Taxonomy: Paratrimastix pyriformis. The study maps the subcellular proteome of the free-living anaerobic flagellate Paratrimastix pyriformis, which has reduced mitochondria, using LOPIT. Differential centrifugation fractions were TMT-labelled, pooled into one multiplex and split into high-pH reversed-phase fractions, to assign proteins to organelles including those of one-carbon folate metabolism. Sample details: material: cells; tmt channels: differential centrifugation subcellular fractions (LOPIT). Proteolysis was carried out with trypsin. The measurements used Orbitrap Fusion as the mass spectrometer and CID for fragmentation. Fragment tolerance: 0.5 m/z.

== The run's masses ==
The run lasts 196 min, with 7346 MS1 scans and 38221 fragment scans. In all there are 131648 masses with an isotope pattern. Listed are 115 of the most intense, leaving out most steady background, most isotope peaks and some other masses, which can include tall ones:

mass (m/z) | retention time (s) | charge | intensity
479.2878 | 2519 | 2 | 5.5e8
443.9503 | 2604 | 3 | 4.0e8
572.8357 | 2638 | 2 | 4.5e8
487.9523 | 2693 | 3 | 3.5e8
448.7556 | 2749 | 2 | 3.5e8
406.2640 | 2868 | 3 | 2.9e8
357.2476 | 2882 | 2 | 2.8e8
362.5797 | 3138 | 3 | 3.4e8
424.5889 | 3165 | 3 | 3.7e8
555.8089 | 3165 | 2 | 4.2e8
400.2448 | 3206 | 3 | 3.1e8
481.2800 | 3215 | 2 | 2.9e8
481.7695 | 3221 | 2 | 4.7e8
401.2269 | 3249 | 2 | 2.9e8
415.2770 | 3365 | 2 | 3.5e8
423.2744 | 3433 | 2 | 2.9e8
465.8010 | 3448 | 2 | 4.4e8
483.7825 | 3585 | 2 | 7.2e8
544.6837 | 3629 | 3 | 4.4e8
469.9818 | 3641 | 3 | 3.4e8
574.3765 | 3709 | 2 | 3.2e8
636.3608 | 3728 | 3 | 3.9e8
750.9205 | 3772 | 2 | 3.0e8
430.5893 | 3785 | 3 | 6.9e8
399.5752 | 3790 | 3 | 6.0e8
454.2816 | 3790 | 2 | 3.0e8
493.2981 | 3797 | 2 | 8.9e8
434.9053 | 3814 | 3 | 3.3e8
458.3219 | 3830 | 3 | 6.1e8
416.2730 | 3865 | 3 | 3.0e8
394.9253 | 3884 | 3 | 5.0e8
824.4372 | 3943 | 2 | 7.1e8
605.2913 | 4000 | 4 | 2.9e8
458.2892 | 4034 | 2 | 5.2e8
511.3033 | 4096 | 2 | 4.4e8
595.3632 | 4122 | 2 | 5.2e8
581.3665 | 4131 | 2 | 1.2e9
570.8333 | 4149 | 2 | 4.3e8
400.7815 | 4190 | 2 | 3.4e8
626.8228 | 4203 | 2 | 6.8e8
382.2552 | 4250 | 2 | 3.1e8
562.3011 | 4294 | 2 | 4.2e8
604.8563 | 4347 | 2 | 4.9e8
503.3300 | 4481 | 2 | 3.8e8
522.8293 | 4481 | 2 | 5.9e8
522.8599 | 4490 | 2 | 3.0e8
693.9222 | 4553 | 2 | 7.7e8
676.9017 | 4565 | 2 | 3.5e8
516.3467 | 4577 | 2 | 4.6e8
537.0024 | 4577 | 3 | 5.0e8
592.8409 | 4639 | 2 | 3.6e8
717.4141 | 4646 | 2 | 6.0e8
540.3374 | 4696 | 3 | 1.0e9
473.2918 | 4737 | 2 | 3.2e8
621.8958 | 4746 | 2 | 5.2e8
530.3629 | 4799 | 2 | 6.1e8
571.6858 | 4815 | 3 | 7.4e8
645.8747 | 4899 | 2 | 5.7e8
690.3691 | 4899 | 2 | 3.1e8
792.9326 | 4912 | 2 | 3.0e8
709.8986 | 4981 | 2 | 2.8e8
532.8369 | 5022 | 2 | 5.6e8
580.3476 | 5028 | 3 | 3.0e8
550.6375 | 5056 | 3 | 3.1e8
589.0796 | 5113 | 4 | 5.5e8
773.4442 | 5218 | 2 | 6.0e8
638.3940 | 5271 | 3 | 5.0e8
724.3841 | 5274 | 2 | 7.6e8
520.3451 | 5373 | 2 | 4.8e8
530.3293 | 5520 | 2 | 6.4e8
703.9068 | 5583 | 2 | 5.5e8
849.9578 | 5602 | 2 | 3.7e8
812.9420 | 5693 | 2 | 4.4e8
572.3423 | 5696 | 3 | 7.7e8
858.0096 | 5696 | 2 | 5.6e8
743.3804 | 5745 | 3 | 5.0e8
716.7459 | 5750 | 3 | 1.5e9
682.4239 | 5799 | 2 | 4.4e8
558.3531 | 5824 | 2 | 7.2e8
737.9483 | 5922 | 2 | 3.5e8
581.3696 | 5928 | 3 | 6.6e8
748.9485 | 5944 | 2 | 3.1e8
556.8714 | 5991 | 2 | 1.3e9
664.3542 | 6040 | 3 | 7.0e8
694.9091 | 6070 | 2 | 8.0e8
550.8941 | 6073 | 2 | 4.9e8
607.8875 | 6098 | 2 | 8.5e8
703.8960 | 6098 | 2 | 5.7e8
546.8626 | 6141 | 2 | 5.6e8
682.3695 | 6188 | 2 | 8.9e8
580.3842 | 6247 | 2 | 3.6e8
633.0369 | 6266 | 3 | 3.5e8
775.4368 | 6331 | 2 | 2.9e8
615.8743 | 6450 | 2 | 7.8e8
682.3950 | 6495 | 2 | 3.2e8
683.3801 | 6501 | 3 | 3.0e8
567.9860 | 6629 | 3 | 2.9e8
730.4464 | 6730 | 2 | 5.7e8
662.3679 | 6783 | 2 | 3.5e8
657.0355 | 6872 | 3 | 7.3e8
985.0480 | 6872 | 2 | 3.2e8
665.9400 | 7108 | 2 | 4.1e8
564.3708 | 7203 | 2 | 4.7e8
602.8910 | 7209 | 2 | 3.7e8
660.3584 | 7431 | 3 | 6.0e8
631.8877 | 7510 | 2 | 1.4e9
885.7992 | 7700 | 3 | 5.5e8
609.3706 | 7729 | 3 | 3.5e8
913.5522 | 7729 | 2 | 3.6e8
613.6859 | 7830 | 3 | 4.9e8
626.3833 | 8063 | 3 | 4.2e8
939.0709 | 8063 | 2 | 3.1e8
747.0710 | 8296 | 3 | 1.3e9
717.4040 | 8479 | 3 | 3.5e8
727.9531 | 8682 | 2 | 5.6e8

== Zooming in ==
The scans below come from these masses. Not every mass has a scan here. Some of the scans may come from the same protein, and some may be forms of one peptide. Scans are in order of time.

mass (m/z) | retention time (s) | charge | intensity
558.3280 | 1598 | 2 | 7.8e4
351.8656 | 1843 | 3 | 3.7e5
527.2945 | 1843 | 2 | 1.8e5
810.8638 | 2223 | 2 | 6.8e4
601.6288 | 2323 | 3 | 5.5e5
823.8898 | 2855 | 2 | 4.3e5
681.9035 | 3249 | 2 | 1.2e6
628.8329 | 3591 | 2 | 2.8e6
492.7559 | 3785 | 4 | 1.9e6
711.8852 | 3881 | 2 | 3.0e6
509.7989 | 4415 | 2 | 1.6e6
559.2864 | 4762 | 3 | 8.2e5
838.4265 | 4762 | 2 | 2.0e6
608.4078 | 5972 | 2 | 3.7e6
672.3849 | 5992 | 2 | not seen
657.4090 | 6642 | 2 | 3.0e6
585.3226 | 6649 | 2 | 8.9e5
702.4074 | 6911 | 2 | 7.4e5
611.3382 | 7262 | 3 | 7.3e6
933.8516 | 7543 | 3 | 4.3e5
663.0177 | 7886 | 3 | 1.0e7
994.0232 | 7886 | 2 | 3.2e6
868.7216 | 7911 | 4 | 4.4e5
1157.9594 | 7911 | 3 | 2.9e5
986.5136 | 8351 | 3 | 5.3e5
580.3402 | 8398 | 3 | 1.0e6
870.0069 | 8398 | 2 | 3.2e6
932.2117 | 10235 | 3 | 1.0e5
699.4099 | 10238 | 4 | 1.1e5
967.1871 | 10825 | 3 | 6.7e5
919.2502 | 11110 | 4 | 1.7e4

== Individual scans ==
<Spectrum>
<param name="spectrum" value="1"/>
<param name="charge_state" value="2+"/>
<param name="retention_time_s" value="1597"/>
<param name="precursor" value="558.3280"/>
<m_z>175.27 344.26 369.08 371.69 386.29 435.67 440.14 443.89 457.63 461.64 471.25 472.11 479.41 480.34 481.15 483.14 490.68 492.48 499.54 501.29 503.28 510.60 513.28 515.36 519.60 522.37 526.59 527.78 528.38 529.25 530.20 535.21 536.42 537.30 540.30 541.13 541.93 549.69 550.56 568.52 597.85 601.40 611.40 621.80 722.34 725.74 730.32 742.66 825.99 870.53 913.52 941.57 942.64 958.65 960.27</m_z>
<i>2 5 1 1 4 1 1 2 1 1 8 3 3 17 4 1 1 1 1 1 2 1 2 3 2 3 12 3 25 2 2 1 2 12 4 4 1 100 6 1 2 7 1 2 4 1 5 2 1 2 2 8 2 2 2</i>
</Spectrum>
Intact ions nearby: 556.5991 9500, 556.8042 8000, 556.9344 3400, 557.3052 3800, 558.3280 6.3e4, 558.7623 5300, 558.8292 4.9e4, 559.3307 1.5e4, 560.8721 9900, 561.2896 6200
Assigned peaks: y1 +R (175.27) | y5 (601.40) | y6 +E (730.32) | b1 +[TMT6plex]-R (386.29) | b2 +E (515.36) | b6 (941.57) | y4-NH3 (471.25) | precursor-H2O^2 (549.69) | y4-NH3 isotope (472.11) | b6 isotope (942.64)
Candidate peptides:
1. [TMT6plex]-RELNQAR (confidence 45%)

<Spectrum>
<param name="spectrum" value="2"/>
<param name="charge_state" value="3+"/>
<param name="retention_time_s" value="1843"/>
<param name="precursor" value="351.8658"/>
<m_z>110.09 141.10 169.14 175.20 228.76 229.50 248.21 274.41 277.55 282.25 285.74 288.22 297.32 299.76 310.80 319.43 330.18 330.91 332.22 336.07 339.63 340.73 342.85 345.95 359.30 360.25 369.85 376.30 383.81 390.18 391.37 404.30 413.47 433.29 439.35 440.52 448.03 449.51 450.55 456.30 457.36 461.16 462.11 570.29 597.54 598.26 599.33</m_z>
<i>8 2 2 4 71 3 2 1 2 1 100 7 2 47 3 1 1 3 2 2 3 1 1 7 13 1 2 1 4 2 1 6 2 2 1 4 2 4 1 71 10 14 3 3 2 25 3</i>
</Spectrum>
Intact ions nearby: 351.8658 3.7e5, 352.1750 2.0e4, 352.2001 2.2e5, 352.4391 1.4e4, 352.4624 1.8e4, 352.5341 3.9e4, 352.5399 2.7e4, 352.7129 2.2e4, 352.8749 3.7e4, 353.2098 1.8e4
Assigned peaks: y1 +R (175.20) | y2 +L (288.22) | y3 +A (359.30) | y4 +P (456.30) | y4^2 (228.76) | b1 +[TMT6plex]-C[Carbamidomethyl] (390.18) | b2 +A (461.16) | b3 +H (598.26) | b3^2 (299.76) | b5^2 +PA (383.81) | a3 (570.29) | H immonium (110.09) | y3 isotope (360.25) | y4 isotope (457.36) | b2 isotope (462.11) | b3 isotope (599.33)
Candidate peptides:
1. [TMT6plex]-C[Carbamidomethyl]AHPALR (confidence 99%)

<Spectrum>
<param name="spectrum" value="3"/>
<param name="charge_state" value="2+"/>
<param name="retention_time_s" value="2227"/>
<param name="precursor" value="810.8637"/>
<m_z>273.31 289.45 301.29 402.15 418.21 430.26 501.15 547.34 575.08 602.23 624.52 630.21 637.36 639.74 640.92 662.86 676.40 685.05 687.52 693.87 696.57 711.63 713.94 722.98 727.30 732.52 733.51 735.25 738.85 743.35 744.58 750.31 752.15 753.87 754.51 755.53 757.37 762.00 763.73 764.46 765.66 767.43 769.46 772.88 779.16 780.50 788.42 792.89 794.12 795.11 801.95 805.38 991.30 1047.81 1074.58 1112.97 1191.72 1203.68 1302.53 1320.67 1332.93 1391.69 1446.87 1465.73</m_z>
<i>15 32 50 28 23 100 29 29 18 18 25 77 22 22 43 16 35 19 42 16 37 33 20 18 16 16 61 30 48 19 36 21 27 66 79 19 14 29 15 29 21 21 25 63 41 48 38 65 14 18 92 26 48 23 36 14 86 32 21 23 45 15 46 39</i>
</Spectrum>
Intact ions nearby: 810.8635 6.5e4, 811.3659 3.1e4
Assigned peaks: y3 +GGR (289.45) | y4 +E (418.21) | y5 +E (547.34) | y6 +E (676.40) | y7 +E (805.38) | y9 +GE (991.30) | y11 +AE (1191.72) | y12 +E (1320.67) | b1 +[TMT6plex]-A (301.29) | b2 +E (430.26) | b3 +A (501.15) | b4 +E (630.21) | b5 +G (687.52) | b8 +EEE (1074.58) | b9 +E (1203.68) | b12 +EGG (1446.87) | y12-H2O (1302.53) | a1 (273.31) | precursor-H2O^2 (801.95)
Candidate peptides:
1. [TMT6plex]-AEAEGEEEEEGGR (confidence 99%)

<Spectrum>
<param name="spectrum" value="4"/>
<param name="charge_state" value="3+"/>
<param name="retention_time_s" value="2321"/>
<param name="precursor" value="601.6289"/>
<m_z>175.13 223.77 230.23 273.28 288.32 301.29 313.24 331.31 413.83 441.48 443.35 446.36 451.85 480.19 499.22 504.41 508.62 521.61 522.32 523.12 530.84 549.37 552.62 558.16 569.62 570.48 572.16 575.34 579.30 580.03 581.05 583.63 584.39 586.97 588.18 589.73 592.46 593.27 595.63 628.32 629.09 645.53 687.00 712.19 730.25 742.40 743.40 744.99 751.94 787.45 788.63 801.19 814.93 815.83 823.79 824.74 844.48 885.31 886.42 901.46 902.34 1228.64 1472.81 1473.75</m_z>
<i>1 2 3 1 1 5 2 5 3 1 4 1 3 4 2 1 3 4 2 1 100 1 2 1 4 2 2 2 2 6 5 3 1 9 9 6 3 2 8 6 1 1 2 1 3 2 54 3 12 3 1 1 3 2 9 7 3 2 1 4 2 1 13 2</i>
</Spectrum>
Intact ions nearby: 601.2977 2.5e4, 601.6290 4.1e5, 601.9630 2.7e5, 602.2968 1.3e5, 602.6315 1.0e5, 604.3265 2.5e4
Assigned peaks: y2 +RR (331.31) | y4 +ED (575.34) | y8^2 (480.19) | y9^2 +T (530.84) | y10^2 +D (588.18) | y13^2 +PTE (751.94) | b1 +[TMT6plex]-A (301.29) | b4 +PTE (628.32) | b5 +D (743.40) | b6 +T (844.48) | b7 +G (901.46) | b10 +PTE (1228.64) | b12 +ED (1472.81) | b13^2 +R (814.93) | y6-H2O (787.45) | y10-H2O^2 (579.30) | precursor-H2O^3 (595.63) | y6-H2O isotope (788.63) | b12 isotope (1473.75)
Candidate peptides:
1. [TMT6plex]-APTEDTGPTEEDRR (confidence 99%)

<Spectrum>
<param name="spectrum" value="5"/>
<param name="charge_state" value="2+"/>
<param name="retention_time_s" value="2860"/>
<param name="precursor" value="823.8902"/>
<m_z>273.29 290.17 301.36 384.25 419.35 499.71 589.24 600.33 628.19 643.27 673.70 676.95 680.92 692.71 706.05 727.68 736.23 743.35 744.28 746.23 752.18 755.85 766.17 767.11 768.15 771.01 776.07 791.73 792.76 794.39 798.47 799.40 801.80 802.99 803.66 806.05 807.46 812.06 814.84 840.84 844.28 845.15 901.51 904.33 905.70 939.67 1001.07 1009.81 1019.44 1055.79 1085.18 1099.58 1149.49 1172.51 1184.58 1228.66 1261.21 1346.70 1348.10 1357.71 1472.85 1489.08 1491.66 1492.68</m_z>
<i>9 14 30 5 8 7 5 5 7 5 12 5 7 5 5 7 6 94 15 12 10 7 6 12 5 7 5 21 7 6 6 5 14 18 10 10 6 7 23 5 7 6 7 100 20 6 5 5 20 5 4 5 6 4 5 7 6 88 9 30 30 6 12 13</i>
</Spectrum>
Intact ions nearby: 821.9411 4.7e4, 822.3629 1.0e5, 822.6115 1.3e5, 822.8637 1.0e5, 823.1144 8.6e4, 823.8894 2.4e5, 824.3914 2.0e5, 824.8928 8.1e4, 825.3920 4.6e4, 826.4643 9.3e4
Relative to scan 4, this peptide measures about 156.10 Da lighter. Recurring here: that scan's b1, b5, b6, b7, b10 and b12. Moved by the same mass, divided by the ion's charge: that scan's y4 to 419.35 (y3 here), y13^2 to 673.70 (y12^2 here).
Assigned peaks: y2 +DR (290.17) | y3 +E (419.35) | y6 +PTE (746.23) | y7 +G (803.66) | y8 +T (904.33) | y9 +D (1019.44) | y12 +PTE (1346.70) | y12^2 (673.70) | b1 +[TMT6plex]-A (301.36) | b5 (743.35) | b6 +T (844.28) | b7 +G (901.51) | b9 +PT (1099.58) | b10 +E (1228.66) | b11 +E (1357.71) | b12 +D (1472.85) | a1 (273.29) | a4 (600.33) | precursor-H2O^2 (814.84) | b5 isotope (744.28)
Candidate peptides:
1. [TMT6plex]-APTEDTGPTEEDR (confidence 99%)

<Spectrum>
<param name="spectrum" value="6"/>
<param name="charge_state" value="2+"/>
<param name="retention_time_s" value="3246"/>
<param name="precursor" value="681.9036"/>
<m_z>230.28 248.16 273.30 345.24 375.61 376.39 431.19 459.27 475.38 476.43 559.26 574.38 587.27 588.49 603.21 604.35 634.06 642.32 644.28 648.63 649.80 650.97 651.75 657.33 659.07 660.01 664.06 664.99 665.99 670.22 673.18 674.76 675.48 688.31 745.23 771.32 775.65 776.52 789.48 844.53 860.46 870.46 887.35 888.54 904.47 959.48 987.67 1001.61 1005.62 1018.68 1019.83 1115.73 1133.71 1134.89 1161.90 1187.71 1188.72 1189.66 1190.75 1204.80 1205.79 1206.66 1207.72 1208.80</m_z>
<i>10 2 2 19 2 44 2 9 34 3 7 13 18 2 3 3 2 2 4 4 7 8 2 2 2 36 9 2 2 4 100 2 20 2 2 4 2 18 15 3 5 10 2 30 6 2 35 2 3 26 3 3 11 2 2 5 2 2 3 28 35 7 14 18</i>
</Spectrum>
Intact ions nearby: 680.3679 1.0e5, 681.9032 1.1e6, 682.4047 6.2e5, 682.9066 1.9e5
Assigned peaks: y1 +K[TMT6plex] (376.39) | y2 +V (475.38) | y3 +V (574.38) | y4 +T (675.48) | y5 +T (776.52) | y6 +Q (904.47) | y7 +N (1018.68) | b1 +[TMT6plex]-D (345.24) | b2 +N (459.27) | b3 +Q (587.27) | b4 +T (688.31) | b5 +T (789.48) | b6 +V (888.54) | b7 +V (987.67) | y7-NH3 (1001.61) | b5-H2O (771.32) | b6-H2O (870.46) | a2 (431.19) | a3 (559.26) | a6 (860.46) | precursor-H2O^2 (673.18) | y2 isotope (476.43) | y7 isotope (1019.83)
Candidate peptides:
1. [TMT6plex]-DNQTTVVK[TMT6plex] (confidence 99%)

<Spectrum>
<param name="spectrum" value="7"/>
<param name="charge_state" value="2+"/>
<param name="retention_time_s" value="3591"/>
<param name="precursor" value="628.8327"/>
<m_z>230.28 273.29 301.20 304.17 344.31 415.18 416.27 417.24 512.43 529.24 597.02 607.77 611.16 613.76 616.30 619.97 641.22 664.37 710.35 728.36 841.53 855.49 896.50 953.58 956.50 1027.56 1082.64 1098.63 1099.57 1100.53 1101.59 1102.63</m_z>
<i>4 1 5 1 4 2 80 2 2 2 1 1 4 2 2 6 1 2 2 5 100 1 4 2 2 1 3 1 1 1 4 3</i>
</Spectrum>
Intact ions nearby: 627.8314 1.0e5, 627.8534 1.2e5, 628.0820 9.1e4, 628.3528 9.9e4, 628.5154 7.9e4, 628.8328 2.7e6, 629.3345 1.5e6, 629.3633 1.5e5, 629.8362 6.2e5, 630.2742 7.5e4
Assigned peaks: y4 (529.24) | y7 +PQS (841.53) | y8 +D (956.50) | b1 +[TMT6plex]-A (301.20) | b2 +D (416.27) | b5 +PQS (728.36) | b7 +PA (896.50) | b8 +W (1082.64) | y2-NH3 (344.31) | b5-H2O (710.35) | precursor-H2O^2 (619.97) | b2 isotope (417.24)
Candidate peptides:
1. [TMT6plex]-ADPQSPAWR (confidence 99%)

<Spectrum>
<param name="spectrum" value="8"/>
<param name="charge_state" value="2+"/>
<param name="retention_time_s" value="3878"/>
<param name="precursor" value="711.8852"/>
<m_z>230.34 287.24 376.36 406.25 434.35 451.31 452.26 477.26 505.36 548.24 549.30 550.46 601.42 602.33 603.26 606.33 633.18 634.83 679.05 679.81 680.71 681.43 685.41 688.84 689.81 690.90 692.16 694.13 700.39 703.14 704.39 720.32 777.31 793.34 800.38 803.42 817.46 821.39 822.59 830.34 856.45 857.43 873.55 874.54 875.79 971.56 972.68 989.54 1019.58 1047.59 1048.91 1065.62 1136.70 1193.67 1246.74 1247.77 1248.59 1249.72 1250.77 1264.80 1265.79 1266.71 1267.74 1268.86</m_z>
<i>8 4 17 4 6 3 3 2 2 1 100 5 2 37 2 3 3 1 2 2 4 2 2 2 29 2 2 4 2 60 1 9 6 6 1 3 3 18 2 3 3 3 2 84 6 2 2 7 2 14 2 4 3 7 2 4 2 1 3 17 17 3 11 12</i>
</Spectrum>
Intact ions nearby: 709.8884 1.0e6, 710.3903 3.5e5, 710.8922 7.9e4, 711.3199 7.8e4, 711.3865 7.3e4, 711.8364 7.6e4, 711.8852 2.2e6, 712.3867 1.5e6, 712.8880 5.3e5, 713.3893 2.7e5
Assigned peaks: y1 +K[TMT6plex] (376.36) | y2 +E (505.36) | y3 +P (602.33) | y5 +NT (817.46) | y6 +G (874.54) | y7 +D (989.54) | y8 +F (1136.70) | b1 +[TMT6plex]-G (287.24) | b2 +F (434.35) | b3 +D (549.30) | b4 +G (606.33) | b5 +N (720.32) | b6 +T (821.39) | b8 +PE (1047.59) | y6-H2O (856.45) | y7-H2O (971.56) | b6-H2O (803.42) | a2 (406.25) | a6 (793.34) | precursor-H2O^2 (703.14) | b3 isotope (550.46) | y3 isotope (603.26) | y7-H2O isotope (972.68)
Candidate peptides:
1. [TMT6plex]-GFDGNTPEK[TMT6plex] (confidence 99%)

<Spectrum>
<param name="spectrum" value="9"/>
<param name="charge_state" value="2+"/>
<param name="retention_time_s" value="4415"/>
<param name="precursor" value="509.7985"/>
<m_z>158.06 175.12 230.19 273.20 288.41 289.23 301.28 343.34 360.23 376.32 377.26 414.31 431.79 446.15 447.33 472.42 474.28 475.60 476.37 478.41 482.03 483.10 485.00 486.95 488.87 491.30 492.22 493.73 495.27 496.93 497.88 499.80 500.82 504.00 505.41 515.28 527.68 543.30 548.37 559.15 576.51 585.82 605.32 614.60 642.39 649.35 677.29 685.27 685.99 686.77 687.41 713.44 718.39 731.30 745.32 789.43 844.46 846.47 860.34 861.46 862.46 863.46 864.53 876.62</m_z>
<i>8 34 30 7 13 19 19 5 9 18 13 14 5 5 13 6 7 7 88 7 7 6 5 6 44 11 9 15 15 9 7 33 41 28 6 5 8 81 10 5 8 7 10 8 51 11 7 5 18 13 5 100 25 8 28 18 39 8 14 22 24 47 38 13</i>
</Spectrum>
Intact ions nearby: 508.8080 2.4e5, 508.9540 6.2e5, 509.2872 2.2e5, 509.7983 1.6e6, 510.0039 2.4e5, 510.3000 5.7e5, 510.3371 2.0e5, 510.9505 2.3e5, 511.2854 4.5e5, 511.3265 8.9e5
Assigned peaks: y1 +R (175.12) | y4 +VAM (476.37) | y5 +E (605.32) | y6 +L (718.39) | b1 +[TMT6plex]-A (301.28) | b2 +L (414.31) | b3 +E (543.30) | b4 +V (642.39) | b5 +A (713.44) | b6 +M (844.46) | y1-NH3 (158.06) | y2-NH3 (289.23) | a1 (273.20) | a3 (515.28) | precursor-H2O^2 (500.82)
Candidate peptides:
1. [TMT6plex]-ALEVAMR (confidence 99%)

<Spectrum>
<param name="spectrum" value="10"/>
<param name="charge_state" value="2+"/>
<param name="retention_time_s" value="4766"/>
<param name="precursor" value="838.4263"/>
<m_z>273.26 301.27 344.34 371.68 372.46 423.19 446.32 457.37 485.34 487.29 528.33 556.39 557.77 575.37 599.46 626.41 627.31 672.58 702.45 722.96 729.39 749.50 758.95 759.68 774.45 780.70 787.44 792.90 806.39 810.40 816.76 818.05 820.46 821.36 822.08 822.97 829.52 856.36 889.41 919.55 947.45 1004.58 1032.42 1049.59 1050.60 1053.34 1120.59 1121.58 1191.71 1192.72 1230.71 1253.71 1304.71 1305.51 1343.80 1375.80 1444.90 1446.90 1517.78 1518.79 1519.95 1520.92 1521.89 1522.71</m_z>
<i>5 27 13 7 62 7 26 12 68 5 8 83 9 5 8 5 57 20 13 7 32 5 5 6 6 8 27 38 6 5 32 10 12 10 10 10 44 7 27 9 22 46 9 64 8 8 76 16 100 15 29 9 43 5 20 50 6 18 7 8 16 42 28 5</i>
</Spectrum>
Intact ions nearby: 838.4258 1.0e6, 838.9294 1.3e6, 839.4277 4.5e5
Assigned peaks: y4 (446.32) | y5 +E (575.37) | y6 +P (672.58) | y7 +G (729.39) | y8 +C[Carbamidomethyl] (889.41) | y9 +C[Carbamidomethyl] (1049.59) | y10 +A (1120.59) | y11 +A (1191.71) | y12 +L (1304.71) | y13 +A (1375.80) | b1 +[TMT6plex]-A (301.27) | b2 +A (372.46) | b3 +L (485.34) | b4 +A (556.39) | b5 +A (627.31) | b6 +C[Carbamidomethyl] (787.44) | b7 +C[Carbamidomethyl] (947.45) | b8 +G (1004.58) | b10 +PE (1230.71) | b11 +L (1343.80) | b12 +T (1444.90) | y9-NH3 (1032.42) | a1 (273.26) | a2 (344.34) | a3 (457.37) | a4 (528.33) | a5 (599.46) | a6 (759.68) | a7 (919.55) | precursor-H2O^2 (829.52) | y9 isotope (1050.60) | y10 isotope (1121.58) | y11 isotope (1192.72)
Candidate peptides:
1. [TMT6plex]-AALAAC[Carbamidomethyl]C[Carbamidomethyl]GPELTGR (confidence 99%)

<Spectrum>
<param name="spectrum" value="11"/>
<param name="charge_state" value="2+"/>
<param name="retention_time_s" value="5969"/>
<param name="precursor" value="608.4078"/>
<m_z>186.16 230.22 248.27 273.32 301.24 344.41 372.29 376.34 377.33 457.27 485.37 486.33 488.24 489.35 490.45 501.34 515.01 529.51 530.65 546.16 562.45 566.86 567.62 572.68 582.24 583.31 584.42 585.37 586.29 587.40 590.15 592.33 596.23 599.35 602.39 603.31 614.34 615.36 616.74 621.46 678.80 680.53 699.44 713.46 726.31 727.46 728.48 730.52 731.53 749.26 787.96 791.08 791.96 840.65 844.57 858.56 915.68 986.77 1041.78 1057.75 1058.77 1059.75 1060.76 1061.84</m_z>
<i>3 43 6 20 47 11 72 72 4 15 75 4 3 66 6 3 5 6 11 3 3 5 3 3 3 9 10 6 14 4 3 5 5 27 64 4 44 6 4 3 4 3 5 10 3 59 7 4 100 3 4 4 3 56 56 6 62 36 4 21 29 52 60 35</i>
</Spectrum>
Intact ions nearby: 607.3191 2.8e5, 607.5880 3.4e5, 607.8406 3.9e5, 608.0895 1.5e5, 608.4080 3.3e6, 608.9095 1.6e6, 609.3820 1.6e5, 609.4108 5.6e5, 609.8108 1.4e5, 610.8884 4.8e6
Assigned peaks: y1 +K[TMT6plex] (376.34) | y2 +L (489.35) | y3 +I (602.39) | y4 +E (731.53) | y5 +I (844.57) | y6 +A (915.68) | b1 +[TMT6plex]-A (301.24) | b2 +A (372.29) | b3 +I (485.37) | b4 +E (614.34) | b5 +I (727.46) | b6 +L (840.65) | y3-H2O (584.42) | y4-H2O (713.46) | a1 (273.32) | a2 (344.41) | a3 (457.27) | precursor-H2O^2 (599.35) | y1 isotope (377.33) | b3 isotope (486.33) | y2 isotope (490.45) | y3 isotope (603.31) | b4 isotope (615.36) | b5 isotope (728.48)
Candidate peptides:
1. [TMT6plex]-AAIEILK[TMT6plex] (confidence 99%)

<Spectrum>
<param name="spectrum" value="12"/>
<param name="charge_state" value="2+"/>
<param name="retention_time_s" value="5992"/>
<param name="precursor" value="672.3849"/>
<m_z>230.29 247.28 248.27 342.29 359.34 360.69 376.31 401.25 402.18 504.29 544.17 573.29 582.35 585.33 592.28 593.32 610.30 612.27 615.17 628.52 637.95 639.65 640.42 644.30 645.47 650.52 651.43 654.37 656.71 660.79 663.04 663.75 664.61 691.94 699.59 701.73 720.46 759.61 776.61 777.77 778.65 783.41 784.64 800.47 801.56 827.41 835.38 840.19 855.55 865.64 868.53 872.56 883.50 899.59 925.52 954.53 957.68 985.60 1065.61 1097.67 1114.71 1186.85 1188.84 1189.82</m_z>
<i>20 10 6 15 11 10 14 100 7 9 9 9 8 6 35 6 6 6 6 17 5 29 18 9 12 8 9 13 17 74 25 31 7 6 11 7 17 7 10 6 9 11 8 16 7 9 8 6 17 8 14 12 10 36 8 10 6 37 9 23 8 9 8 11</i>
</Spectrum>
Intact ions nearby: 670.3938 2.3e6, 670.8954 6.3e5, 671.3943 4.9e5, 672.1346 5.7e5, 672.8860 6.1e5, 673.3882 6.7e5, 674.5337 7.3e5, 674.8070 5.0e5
Assigned peaks: nothing assigned
Candidate peptides: no confident match

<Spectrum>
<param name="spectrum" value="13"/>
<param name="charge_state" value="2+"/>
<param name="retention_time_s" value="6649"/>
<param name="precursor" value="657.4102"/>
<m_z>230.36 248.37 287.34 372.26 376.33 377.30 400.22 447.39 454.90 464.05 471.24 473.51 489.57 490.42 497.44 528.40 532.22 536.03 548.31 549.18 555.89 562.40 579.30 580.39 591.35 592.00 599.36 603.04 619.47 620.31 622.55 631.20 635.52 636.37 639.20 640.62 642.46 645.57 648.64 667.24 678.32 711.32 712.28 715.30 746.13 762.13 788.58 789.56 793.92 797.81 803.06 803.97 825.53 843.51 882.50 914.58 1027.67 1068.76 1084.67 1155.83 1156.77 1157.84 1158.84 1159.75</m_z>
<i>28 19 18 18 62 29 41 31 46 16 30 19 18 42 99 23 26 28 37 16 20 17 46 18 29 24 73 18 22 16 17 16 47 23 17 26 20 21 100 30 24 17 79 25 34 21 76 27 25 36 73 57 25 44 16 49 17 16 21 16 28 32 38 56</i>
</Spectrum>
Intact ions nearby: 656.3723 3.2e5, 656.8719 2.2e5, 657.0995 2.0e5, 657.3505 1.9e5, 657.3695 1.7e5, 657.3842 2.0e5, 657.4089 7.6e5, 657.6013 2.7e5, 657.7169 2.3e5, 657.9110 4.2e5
Assigned peaks: y7 (715.30) | y9 +GA (843.51) | y10 +A (914.58) | y11 +L (1027.67) | b2 +[TMT6plex]-GL (400.22) | b3 +A (471.24) | b4 +G (528.40) | b5 +A (599.36) | b6 +L (712.28) | b7 +L (825.53) | b10 +TAA (1068.76) | a2 (372.26) | precursor-H2O^2 (648.64)
Candidate peptides:
1. [TMT6plex]-GLAGALLTAAAR (confidence 99%)

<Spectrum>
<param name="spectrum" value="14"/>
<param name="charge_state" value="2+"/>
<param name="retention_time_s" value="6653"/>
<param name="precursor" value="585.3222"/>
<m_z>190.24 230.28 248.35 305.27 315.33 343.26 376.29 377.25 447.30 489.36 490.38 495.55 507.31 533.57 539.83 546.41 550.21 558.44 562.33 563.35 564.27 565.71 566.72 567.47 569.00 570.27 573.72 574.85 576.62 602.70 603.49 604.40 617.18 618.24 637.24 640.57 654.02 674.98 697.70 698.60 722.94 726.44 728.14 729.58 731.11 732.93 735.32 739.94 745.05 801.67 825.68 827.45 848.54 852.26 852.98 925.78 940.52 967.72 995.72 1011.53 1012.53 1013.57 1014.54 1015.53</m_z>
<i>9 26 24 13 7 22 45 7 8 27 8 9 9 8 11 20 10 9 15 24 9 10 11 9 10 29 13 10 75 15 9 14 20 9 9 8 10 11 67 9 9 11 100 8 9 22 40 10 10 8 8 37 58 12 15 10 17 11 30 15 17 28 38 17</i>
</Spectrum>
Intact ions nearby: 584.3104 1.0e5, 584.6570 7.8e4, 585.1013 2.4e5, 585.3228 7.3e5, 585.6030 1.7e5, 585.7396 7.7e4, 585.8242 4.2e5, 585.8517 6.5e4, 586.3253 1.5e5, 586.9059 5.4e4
Assigned peaks: y5 (726.44) | y6 +T (827.45) | b1 +[TMT6plex]-L (343.26) | b3 +TC[Carbamidomethyl] (604.40) | b4 +M (735.32) | b5 +L (848.54) | b6 +F (995.72) | y2-NH3 (305.27) | a1 (315.33) | precursor-H2O^2 (576.62)
Candidate peptides:
1. [TMT6plex]-LTC[Carbamidomethyl]MLFR (confidence 99%)

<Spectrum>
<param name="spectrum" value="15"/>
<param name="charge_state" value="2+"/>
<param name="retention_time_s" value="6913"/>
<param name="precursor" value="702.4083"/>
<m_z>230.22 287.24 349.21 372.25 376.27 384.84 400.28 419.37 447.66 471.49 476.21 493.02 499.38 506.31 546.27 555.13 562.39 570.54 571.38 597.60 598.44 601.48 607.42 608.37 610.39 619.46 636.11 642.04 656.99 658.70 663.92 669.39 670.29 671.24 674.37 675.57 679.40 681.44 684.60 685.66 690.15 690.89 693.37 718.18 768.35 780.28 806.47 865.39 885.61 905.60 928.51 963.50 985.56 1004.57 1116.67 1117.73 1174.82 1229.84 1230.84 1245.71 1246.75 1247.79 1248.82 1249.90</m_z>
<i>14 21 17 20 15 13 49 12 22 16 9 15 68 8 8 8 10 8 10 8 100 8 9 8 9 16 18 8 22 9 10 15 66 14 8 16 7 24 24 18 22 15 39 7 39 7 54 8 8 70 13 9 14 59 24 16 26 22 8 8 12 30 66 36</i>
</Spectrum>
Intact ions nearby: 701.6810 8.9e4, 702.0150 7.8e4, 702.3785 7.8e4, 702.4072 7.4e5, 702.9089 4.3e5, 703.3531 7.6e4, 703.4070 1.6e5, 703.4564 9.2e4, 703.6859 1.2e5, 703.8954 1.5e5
Assigned peaks: y3 +MLR (419.37) | y4 +G (476.21) | y7 +VAC[Carbamidomethyl] (806.47) | y8 +V (905.60) | y9 +V (1004.57) | b1 +[TMT6plex]-G (287.24) | b2 +L (400.28) | b3 +V (499.38) | b4 +V (598.44) | b7 +VAC[Carbamidomethyl] (928.51) | b8 +G (985.56) | b9 +M (1116.67) | b10 +L (1229.84) | b5-H2O (679.40) | a2 (372.25) | a3 (471.49) | a4 (570.54) | precursor-H2O^2 (693.37) | b10 isotope (1230.84)
Candidate peptides:
1. [TMT6plex]-GLVVVAC[Carbamidomethyl]GMLR (confidence 99%)

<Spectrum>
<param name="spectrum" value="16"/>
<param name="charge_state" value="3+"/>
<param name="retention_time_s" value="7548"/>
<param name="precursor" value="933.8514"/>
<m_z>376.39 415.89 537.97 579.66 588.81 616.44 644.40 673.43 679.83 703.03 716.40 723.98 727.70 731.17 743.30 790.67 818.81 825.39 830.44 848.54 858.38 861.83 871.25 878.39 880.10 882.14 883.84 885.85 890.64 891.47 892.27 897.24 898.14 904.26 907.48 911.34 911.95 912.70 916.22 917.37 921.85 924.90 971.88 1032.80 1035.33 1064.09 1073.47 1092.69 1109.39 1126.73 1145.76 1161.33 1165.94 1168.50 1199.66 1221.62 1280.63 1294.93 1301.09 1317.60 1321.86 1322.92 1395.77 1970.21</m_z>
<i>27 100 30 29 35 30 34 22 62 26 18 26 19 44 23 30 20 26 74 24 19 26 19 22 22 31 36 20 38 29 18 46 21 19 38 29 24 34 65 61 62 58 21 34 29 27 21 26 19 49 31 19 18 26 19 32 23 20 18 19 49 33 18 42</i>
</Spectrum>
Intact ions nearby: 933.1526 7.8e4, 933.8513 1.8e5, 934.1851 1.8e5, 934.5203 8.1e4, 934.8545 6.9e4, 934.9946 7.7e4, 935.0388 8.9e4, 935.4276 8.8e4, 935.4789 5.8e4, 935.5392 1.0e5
Assigned peaks: y1 +K[TMT6plex] (376.39) | y3 +PK[TMT6plex] (830.44) | y3^2 (415.89) | y5^2 +ED (537.97) | y6 +A (1145.76) | y14^2 (1035.33) | y15^2 +D (1092.69) | b4 (616.44) | b6 +DF (878.39) | b16 (1970.21) | b9-H2O^2 (588.81)
Candidate peptides:
1. [TMT6plex]-AVTDDFNTTVTLFAEDPK[TMT6plex]K[TMT6plex] (confidence 85%)

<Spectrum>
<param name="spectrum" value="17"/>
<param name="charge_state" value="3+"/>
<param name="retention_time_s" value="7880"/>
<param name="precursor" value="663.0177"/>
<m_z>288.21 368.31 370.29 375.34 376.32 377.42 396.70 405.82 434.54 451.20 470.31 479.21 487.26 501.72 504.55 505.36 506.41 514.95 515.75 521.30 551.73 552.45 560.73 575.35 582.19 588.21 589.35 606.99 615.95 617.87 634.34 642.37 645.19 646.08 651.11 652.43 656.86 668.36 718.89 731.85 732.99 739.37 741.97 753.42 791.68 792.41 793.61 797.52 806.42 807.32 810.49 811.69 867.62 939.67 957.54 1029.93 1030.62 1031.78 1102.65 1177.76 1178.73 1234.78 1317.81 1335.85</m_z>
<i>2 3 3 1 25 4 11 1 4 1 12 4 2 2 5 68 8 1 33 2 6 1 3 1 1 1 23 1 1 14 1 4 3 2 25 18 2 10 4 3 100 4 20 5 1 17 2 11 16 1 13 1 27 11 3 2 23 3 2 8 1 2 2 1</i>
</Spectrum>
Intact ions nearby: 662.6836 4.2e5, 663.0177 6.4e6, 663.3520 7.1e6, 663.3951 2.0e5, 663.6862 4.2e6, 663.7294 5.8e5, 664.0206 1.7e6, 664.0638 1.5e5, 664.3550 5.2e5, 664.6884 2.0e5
Assigned peaks: y1 +K[TMT6plex] (376.32) | y2 +E (505.36) | y3 +F (652.43) | y4 +T (753.42) | y5 +G (810.49) | y6 +F (957.54) | y6^2 (479.21) | y7^2 +Y (560.73) | b2 +[TMT6plex]-QY (521.30) | b3 +F (668.36) | b4 +A (739.37) | b4^2 (370.29) | b5 +Q (867.62) | b6 +Y (1030.62) | b6^2 (515.75) | b7 +F (1177.76) | b7^2 (589.35) | b8^2 +G (617.87) | b10^2 +TF (741.97) | y5-H2O (792.41) | y6-H2O^2 (470.31) | b10-H2O^2 (732.99) | b11-H2O^2 (797.52) | b11^2 or y11-H2O^2 (806.42) | y2 isotope (506.41) | y5 isotope (811.69) | b6 isotope (1031.78) | b7 isotope (1178.73)
Candidate peptides:
1. [TMT6plex]-QYFAQYFGTFEK[TMT6plex] (confidence 99%)

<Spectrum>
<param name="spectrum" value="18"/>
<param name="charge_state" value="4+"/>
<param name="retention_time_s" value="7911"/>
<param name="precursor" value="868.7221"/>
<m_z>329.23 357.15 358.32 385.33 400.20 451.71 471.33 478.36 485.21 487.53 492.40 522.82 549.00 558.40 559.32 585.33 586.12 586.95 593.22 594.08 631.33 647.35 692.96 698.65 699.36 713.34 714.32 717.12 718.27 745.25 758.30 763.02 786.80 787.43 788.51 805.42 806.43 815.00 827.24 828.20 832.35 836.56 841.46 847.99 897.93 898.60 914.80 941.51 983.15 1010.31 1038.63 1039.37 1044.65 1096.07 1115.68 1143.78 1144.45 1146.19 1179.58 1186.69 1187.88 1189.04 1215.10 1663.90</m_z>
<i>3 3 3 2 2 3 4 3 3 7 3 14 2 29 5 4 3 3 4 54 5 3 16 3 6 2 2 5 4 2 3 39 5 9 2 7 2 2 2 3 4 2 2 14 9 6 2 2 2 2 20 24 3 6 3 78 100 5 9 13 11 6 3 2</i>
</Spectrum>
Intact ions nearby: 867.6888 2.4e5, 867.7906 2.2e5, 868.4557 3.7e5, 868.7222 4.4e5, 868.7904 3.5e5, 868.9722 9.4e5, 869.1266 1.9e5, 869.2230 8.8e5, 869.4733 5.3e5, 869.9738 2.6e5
Assigned peaks: y9 (1038.63) | y17^2 (897.93) | y20^3 +PAL (692.96) | y22^2 +PL (1143.78) | y22^3 (763.02) | y23^2 +A (1179.58) | y31^3 (1039.37) | b2 +[TMT6plex]-QL (471.33) | b5 +C[Carbamidomethyl]SS (805.42) | b8 +PAA (1044.65) | b8^2 (522.82) | b9 +A (1115.68) | b9^2 (558.40) | b10 +A (1186.69) | b22^2 (1144.45) | b5-H2O (787.43) | b5-H2O isotope (788.51) | b5 isotope (806.43) | b10 isotope (1187.88)
Candidate peptides:
1. [TMT6plex]-QLC[Carbamidomethyl]SSPAAAAPLPALPADAPASFRPGPLETLR (confidence 90%)

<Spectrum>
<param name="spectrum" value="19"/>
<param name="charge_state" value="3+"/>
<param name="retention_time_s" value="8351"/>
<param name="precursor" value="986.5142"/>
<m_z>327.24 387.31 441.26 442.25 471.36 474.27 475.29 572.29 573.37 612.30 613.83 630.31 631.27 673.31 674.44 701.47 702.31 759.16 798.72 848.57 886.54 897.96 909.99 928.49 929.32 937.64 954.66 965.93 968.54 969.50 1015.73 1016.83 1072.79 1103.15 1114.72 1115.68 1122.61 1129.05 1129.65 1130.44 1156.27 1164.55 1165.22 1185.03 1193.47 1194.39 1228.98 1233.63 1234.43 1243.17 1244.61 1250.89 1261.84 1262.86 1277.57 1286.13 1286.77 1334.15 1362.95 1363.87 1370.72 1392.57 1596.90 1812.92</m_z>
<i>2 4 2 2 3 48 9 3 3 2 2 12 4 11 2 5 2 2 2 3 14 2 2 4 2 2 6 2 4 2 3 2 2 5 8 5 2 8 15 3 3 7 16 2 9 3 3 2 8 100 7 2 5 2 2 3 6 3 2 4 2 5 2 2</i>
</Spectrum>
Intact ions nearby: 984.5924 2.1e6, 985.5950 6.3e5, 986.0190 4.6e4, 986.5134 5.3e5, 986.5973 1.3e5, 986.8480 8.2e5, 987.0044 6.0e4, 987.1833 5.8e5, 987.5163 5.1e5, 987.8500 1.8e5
Assigned peaks: y3 +IVR (387.31) | y4 +S (474.27) | y5 +V (573.37) | y6 +G (630.31) | y7 +A (701.47) | b2 +[TMT6plex]-QI (471.36) | b3 +T (572.29) | b4 +T (673.31) | b9 (1114.72) | b10 +F (1261.84) | b19^2 (1129.05) | b20^2 +A (1164.55) | b23^2 +GVS (1286.13) | y23^2 or b21^2 (1193.47) | y4 isotope (475.29) | y6 isotope (631.27) | b4 isotope (674.44) | y7 isotope (702.31) | b9 isotope (1115.68) | b10 isotope (1262.86)
Candidate peptides:
1. [TMT6plex]-QITTPTGSVFTGC[Carbamidomethyl]EFSSNLAGVSIVR (confidence 99%)

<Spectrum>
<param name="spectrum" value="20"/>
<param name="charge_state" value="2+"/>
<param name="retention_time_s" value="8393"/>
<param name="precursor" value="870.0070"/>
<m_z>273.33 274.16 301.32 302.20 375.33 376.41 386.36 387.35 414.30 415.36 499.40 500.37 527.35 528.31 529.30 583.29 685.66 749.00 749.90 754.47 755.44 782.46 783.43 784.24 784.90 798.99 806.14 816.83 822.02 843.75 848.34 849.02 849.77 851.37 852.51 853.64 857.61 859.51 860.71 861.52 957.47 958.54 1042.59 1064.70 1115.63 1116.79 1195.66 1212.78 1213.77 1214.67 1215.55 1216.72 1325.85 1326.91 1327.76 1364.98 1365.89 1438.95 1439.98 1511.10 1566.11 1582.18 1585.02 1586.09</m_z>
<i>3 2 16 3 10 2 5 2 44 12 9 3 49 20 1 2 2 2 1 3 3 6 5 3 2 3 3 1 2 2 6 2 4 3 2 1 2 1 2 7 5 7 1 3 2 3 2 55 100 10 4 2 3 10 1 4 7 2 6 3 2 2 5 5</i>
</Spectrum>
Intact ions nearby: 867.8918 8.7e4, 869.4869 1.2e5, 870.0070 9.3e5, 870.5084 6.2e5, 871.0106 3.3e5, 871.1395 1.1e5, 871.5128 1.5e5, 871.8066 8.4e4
Assigned peaks: y3 +SIR (375.33) | y7 (860.71) | y8 +P (957.47) | y11 +PGT (1212.78) | y12 +I (1325.85) | y13 +L (1438.95) | b1 +[TMT6plex]-A (301.32) | b2 +L (414.30) | b3 +I (527.35) | b6 +PGT (782.46) | b11 (1364.98) | a1 (273.33) | a2 (386.36) | a3 (499.40) | a6 (754.47) | y3 isotope (376.41) | b2 isotope (415.36) | b3 isotope (528.31)
Candidate peptides:
1. [TMT6plex]-ALIPGTPALWDSIR (confidence 99%)

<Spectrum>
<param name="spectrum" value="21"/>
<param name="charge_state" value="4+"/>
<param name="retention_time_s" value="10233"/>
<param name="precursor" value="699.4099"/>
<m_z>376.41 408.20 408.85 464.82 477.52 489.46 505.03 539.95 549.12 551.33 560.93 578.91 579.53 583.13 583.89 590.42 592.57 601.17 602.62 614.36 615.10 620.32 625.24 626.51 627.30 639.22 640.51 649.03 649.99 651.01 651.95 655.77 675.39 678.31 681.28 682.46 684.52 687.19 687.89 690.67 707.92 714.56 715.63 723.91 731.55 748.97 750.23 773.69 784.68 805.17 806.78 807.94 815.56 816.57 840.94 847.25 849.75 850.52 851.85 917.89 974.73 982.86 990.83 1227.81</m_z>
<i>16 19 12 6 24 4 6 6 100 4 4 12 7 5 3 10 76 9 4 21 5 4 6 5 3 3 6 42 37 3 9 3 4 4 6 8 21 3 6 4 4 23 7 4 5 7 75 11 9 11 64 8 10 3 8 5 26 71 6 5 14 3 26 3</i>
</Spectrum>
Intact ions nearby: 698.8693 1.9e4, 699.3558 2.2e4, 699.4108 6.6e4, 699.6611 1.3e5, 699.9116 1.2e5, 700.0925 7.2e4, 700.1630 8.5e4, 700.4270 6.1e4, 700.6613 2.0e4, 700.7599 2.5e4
Assigned peaks: y1 +K[TMT6plex] (376.41) | y2 +T (477.52) | y3 +L (590.42) | y5 +PQ (815.56) | y5^2 (408.20) | y8^2 +PAL (549.12) | y9^2 +S (592.57) | y10^2 +L (649.03) | y11^2 +A (684.52) | y12^2 +E (748.97) | y13^2 +A (784.68) | b4 (626.51) | b9^2 (578.91) | b10 +A (1227.81) | b12^2 +AE (714.56) | b13^2 +A (750.23) | b14^2 +L (806.78) | b18^2 (990.83) | b15-H2O^2 (840.94) | y5 isotope (816.57)
Candidate peptides:
1. [TMT6plex]-VALLAEC[Carbamidomethyl]LGAAEALSPALPQLTK[TMT6plex] (confidence 99%)

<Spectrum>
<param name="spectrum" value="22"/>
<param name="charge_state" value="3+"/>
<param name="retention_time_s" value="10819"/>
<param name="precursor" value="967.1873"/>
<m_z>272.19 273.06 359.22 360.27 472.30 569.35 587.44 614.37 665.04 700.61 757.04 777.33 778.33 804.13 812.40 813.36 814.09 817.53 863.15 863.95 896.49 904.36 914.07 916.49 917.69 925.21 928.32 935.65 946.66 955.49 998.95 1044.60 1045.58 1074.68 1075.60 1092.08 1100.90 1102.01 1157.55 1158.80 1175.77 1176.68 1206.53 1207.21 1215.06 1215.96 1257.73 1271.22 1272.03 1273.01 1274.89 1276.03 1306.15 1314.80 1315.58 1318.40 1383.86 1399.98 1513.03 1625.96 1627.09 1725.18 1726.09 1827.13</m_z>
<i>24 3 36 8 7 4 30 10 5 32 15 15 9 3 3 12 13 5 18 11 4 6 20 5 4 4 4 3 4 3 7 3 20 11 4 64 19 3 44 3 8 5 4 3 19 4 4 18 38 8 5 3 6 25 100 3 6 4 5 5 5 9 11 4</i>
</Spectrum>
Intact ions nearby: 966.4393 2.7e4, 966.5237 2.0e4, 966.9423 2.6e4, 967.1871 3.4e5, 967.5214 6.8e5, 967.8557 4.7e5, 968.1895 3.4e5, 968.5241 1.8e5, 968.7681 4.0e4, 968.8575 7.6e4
Assigned peaks: y2 +PR (272.19) | y3 +S (359.22) | y4 +L (472.30) | y5 +D (587.44) | y9 (1074.68) | y10 +T (1175.77) | y11 +V (1274.89) | y17^2 (928.32) | b4 (614.37) | b5 +Y (777.33) | b8 +PGN (1045.58) | b13 (1513.03) | b13^2 (757.04) | b14 +L (1625.96) | b15 +V (1725.18) | b15^2 (863.15) | b19^2 (1100.90) | b20^2 +L (1157.55) | b21^2 +D (1215.06) | b22^2 +L (1271.22) | b23^2 +S (1314.80) | y5-H2O (569.35) | y8-H2O (896.49) | b12^2 or y6 (700.61) | y7 or b14^2 (813.36) | y3 isotope (360.27) | b5 isotope (778.33) | y9 isotope (1075.60) | y10 isotope (1176.68) | y11 isotope (1276.03) | b14 isotope (1627.09) | b15 isotope (1726.09)
Candidate peptides:
1. [TMT6plex]-ALAEYPGNPDAALLVTC[Carbamidomethyl]TLLDLSPR (confidence 99%)

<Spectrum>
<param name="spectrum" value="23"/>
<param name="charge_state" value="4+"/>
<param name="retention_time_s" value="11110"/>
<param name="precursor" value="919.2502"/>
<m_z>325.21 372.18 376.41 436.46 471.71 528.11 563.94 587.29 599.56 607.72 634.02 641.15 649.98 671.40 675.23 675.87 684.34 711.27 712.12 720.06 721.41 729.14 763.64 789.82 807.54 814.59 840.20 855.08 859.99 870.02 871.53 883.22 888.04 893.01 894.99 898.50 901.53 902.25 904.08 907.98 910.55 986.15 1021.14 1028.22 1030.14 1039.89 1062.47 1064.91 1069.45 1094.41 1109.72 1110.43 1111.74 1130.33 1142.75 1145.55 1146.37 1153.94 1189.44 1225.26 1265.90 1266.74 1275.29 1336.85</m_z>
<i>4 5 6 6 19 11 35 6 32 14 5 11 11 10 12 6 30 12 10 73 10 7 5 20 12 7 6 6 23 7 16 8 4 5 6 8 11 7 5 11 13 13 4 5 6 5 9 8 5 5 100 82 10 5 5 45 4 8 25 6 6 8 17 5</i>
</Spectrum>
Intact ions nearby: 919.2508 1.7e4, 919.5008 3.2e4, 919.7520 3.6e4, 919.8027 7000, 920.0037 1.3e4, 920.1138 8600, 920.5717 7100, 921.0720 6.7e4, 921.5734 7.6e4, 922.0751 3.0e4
Assigned peaks: y22^2 (1109.72) | y23^2 +A (1145.55) | b5 (671.40) | b7 +AE (871.53) | b10^2 +ALA (563.94) | b11^2 +A (599.56) | b12^2 +T (649.98)
Candidate peptides:
1. [TMT6plex]-ALDAAAEALAATSAPSPALAGSLSLFGALLEQGHPR (confidence 55%)

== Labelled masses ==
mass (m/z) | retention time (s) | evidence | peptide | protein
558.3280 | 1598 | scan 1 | [TMT6plex]-RELNQAR (only a guess) | superoxide dismutase (A0ABQ8UBS5), if the peptide is right
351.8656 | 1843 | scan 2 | [TMT6plex]-C[Carbamidomethyl]AHPALR | E3 ubiquitin-protein ligase listerin (A0ABQ8UU07)
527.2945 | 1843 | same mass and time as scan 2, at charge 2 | [TMT6plex]-C[Carbamidomethyl]AHPALR | E3 ubiquitin-protein ligase listerin (A0ABQ8UU07)
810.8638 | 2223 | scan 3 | [TMT6plex]-AEAEGEEEEEGGR | Pre-rRNA-processing protein TSR1 (A0ABQ8UDH2)
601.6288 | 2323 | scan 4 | [TMT6plex]-APTEDTGPTEEDRR | Pre-rRNA-processing protein TSR1 (A0ABQ8UDH2)
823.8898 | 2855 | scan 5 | [TMT6plex]-APTEDTGPTEEDR | Pre-rRNA-processing protein TSR1 (A0ABQ8UDH2)
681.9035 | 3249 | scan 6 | [TMT6plex]-DNQTTVVK[TMT6plex] | Uncharacterized protein (A0ABQ8UEH8)
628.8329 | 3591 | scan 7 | [TMT6plex]-ADPQSPAWR | E3 ubiquitin-protein ligase listerin (A0ABQ8UU07)
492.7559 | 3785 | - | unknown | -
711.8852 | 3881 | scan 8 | [TMT6plex]-GFDGNTPEK[TMT6plex] | Uncharacterized protein (A0ABQ8UEH8)
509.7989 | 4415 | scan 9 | [TMT6plex]-ALEVAMR | E3 ubiquitin-protein ligase listerin (A0ABQ8UU07)
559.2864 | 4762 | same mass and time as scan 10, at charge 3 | [TMT6plex]-AALAAC[Carbamidomethyl]C[Carbamidomethyl]GPELTGR | E3 ubiquitin-protein ligase listerin (A0ABQ8UU07)
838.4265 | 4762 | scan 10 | [TMT6plex]-AALAAC[Carbamidomethyl]C[Carbamidomethyl]GPELTGR | E3 ubiquitin-protein ligase listerin (A0ABQ8UU07)
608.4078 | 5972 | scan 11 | [TMT6plex]-AAIEILK[TMT6plex] | superoxide dismutase (A0ABQ8UBS5)
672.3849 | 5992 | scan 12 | unknown | -
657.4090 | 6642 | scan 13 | [TMT6plex]-GLAGALLTAAAR | E3 ubiquitin-protein ligase listerin (A0ABQ8UU07)
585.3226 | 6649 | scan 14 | [TMT6plex]-LTC[Carbamidomethyl]MLFR | Disheveled-associated activator of morphogenesis 1 (A0ABQ8U8J3)
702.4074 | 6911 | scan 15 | [TMT6plex]-GLVVVAC[Carbamidomethyl]GMLR | Pre-rRNA-processing protein TSR1 (A0ABQ8UDH2)
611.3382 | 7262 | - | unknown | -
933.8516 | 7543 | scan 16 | [TMT6plex]-AVTDDFNTTVTLFAEDPK[TMT6plex]K[TMT6plex] | Disheveled-associated activator of morphogenesis 1 (A0ABQ8U8J3)
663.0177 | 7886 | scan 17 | [TMT6plex]-QYFAQYFGTFEK[TMT6plex] | superoxide dismutase (A0ABQ8UBS5)
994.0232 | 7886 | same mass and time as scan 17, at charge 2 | [TMT6plex]-QYFAQYFGTFEK[TMT6plex] | superoxide dismutase (A0ABQ8UBS5)
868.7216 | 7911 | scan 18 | [TMT6plex]-QLC[Carbamidomethyl]SSPAAAAPLPALPADAPASFRPGPLETLR | E3 ubiquitin-protein ligase listerin (A0ABQ8UU07)
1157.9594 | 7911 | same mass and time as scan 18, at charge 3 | [TMT6plex]-QLC[Carbamidomethyl]SSPAAAAPLPALPADAPASFRPGPLETLR | E3 ubiquitin-protein ligase listerin (A0ABQ8UU07)
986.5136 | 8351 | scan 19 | [TMT6plex]-QITTPTGSVFTGC[Carbamidomethyl]EFSSNLAGVSIVR | superoxide dismutase (A0ABQ8UBS5)
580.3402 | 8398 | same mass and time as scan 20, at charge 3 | [TMT6plex]-ALIPGTPALWDSIR | E3 ubiquitin-protein ligase listerin (A0ABQ8UU07)
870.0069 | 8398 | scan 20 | [TMT6plex]-ALIPGTPALWDSIR | E3 ubiquitin-protein ligase listerin (A0ABQ8UU07)
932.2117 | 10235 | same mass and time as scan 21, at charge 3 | [TMT6plex]-VALLAEC[Carbamidomethyl]LGAAEALSPALPQLTK[TMT6plex] | E3 ubiquitin-protein ligase listerin (A0ABQ8UU07)
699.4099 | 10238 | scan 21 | [TMT6plex]-VALLAEC[Carbamidomethyl]LGAAEALSPALPQLTK[TMT6plex] | E3 ubiquitin-protein ligase listerin (A0ABQ8UU07)
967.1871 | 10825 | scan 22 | [TMT6plex]-ALAEYPGNPDAALLVTC[Carbamidomethyl]TLLDLSPR | E3 ubiquitin-protein ligase listerin (A0ABQ8UU07)
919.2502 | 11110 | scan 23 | [TMT6plex]-ALDAAAEALAATSAPSPALAGSLSLFGALLEQGHPR (uncertain) | E3 ubiquitin-protein ligase listerin (A0ABQ8UU07), if the peptide is right

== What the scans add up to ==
- Scans 2, 7, 9, 10, 13, 18, 20, 21 and 22: 9 peptides of E3 ubiquitin-protein ligase listerin (PAPYR_2249, A0ABQ8UU07). These scans cover residues 132-154, 246-289, 547-567, 662-686, 692-705, 1089-1097 and 1325-1331 of its 1740 residues. Scan 23 may belong here too.
- Scans 3, 4, 5 and 15: 4 peptides of Pre-rRNA-processing protein TSR1 (PAPYR_7241, A0ABQ8UDH2). These scans cover residues 148-160, 192-205 and 380-390 of its 648 residues.
- Scans 6 and 8: 2 peptides of Uncharacterized protein (PAPYR_6715, A0ABQ8UEH8). These scans cover residues 196-203 and 317-325 of its 348 residues.
- Scans 11, 17 and 19: 3 peptides of superoxide dismutase (PAPYR_9080, A0ABQ8UBS5). These scans cover residues 61-86, 151-157 and 487-498 of its 596 residues. Scan 1 may belong here too.
- Scans 14 and 16: 2 peptides of Disheveled-associated activator of morphogenesis 1 (PAPYR_9395, A0ABQ8U8J3). These scans cover residues 291-297 and 473-491 of its 1197 residues.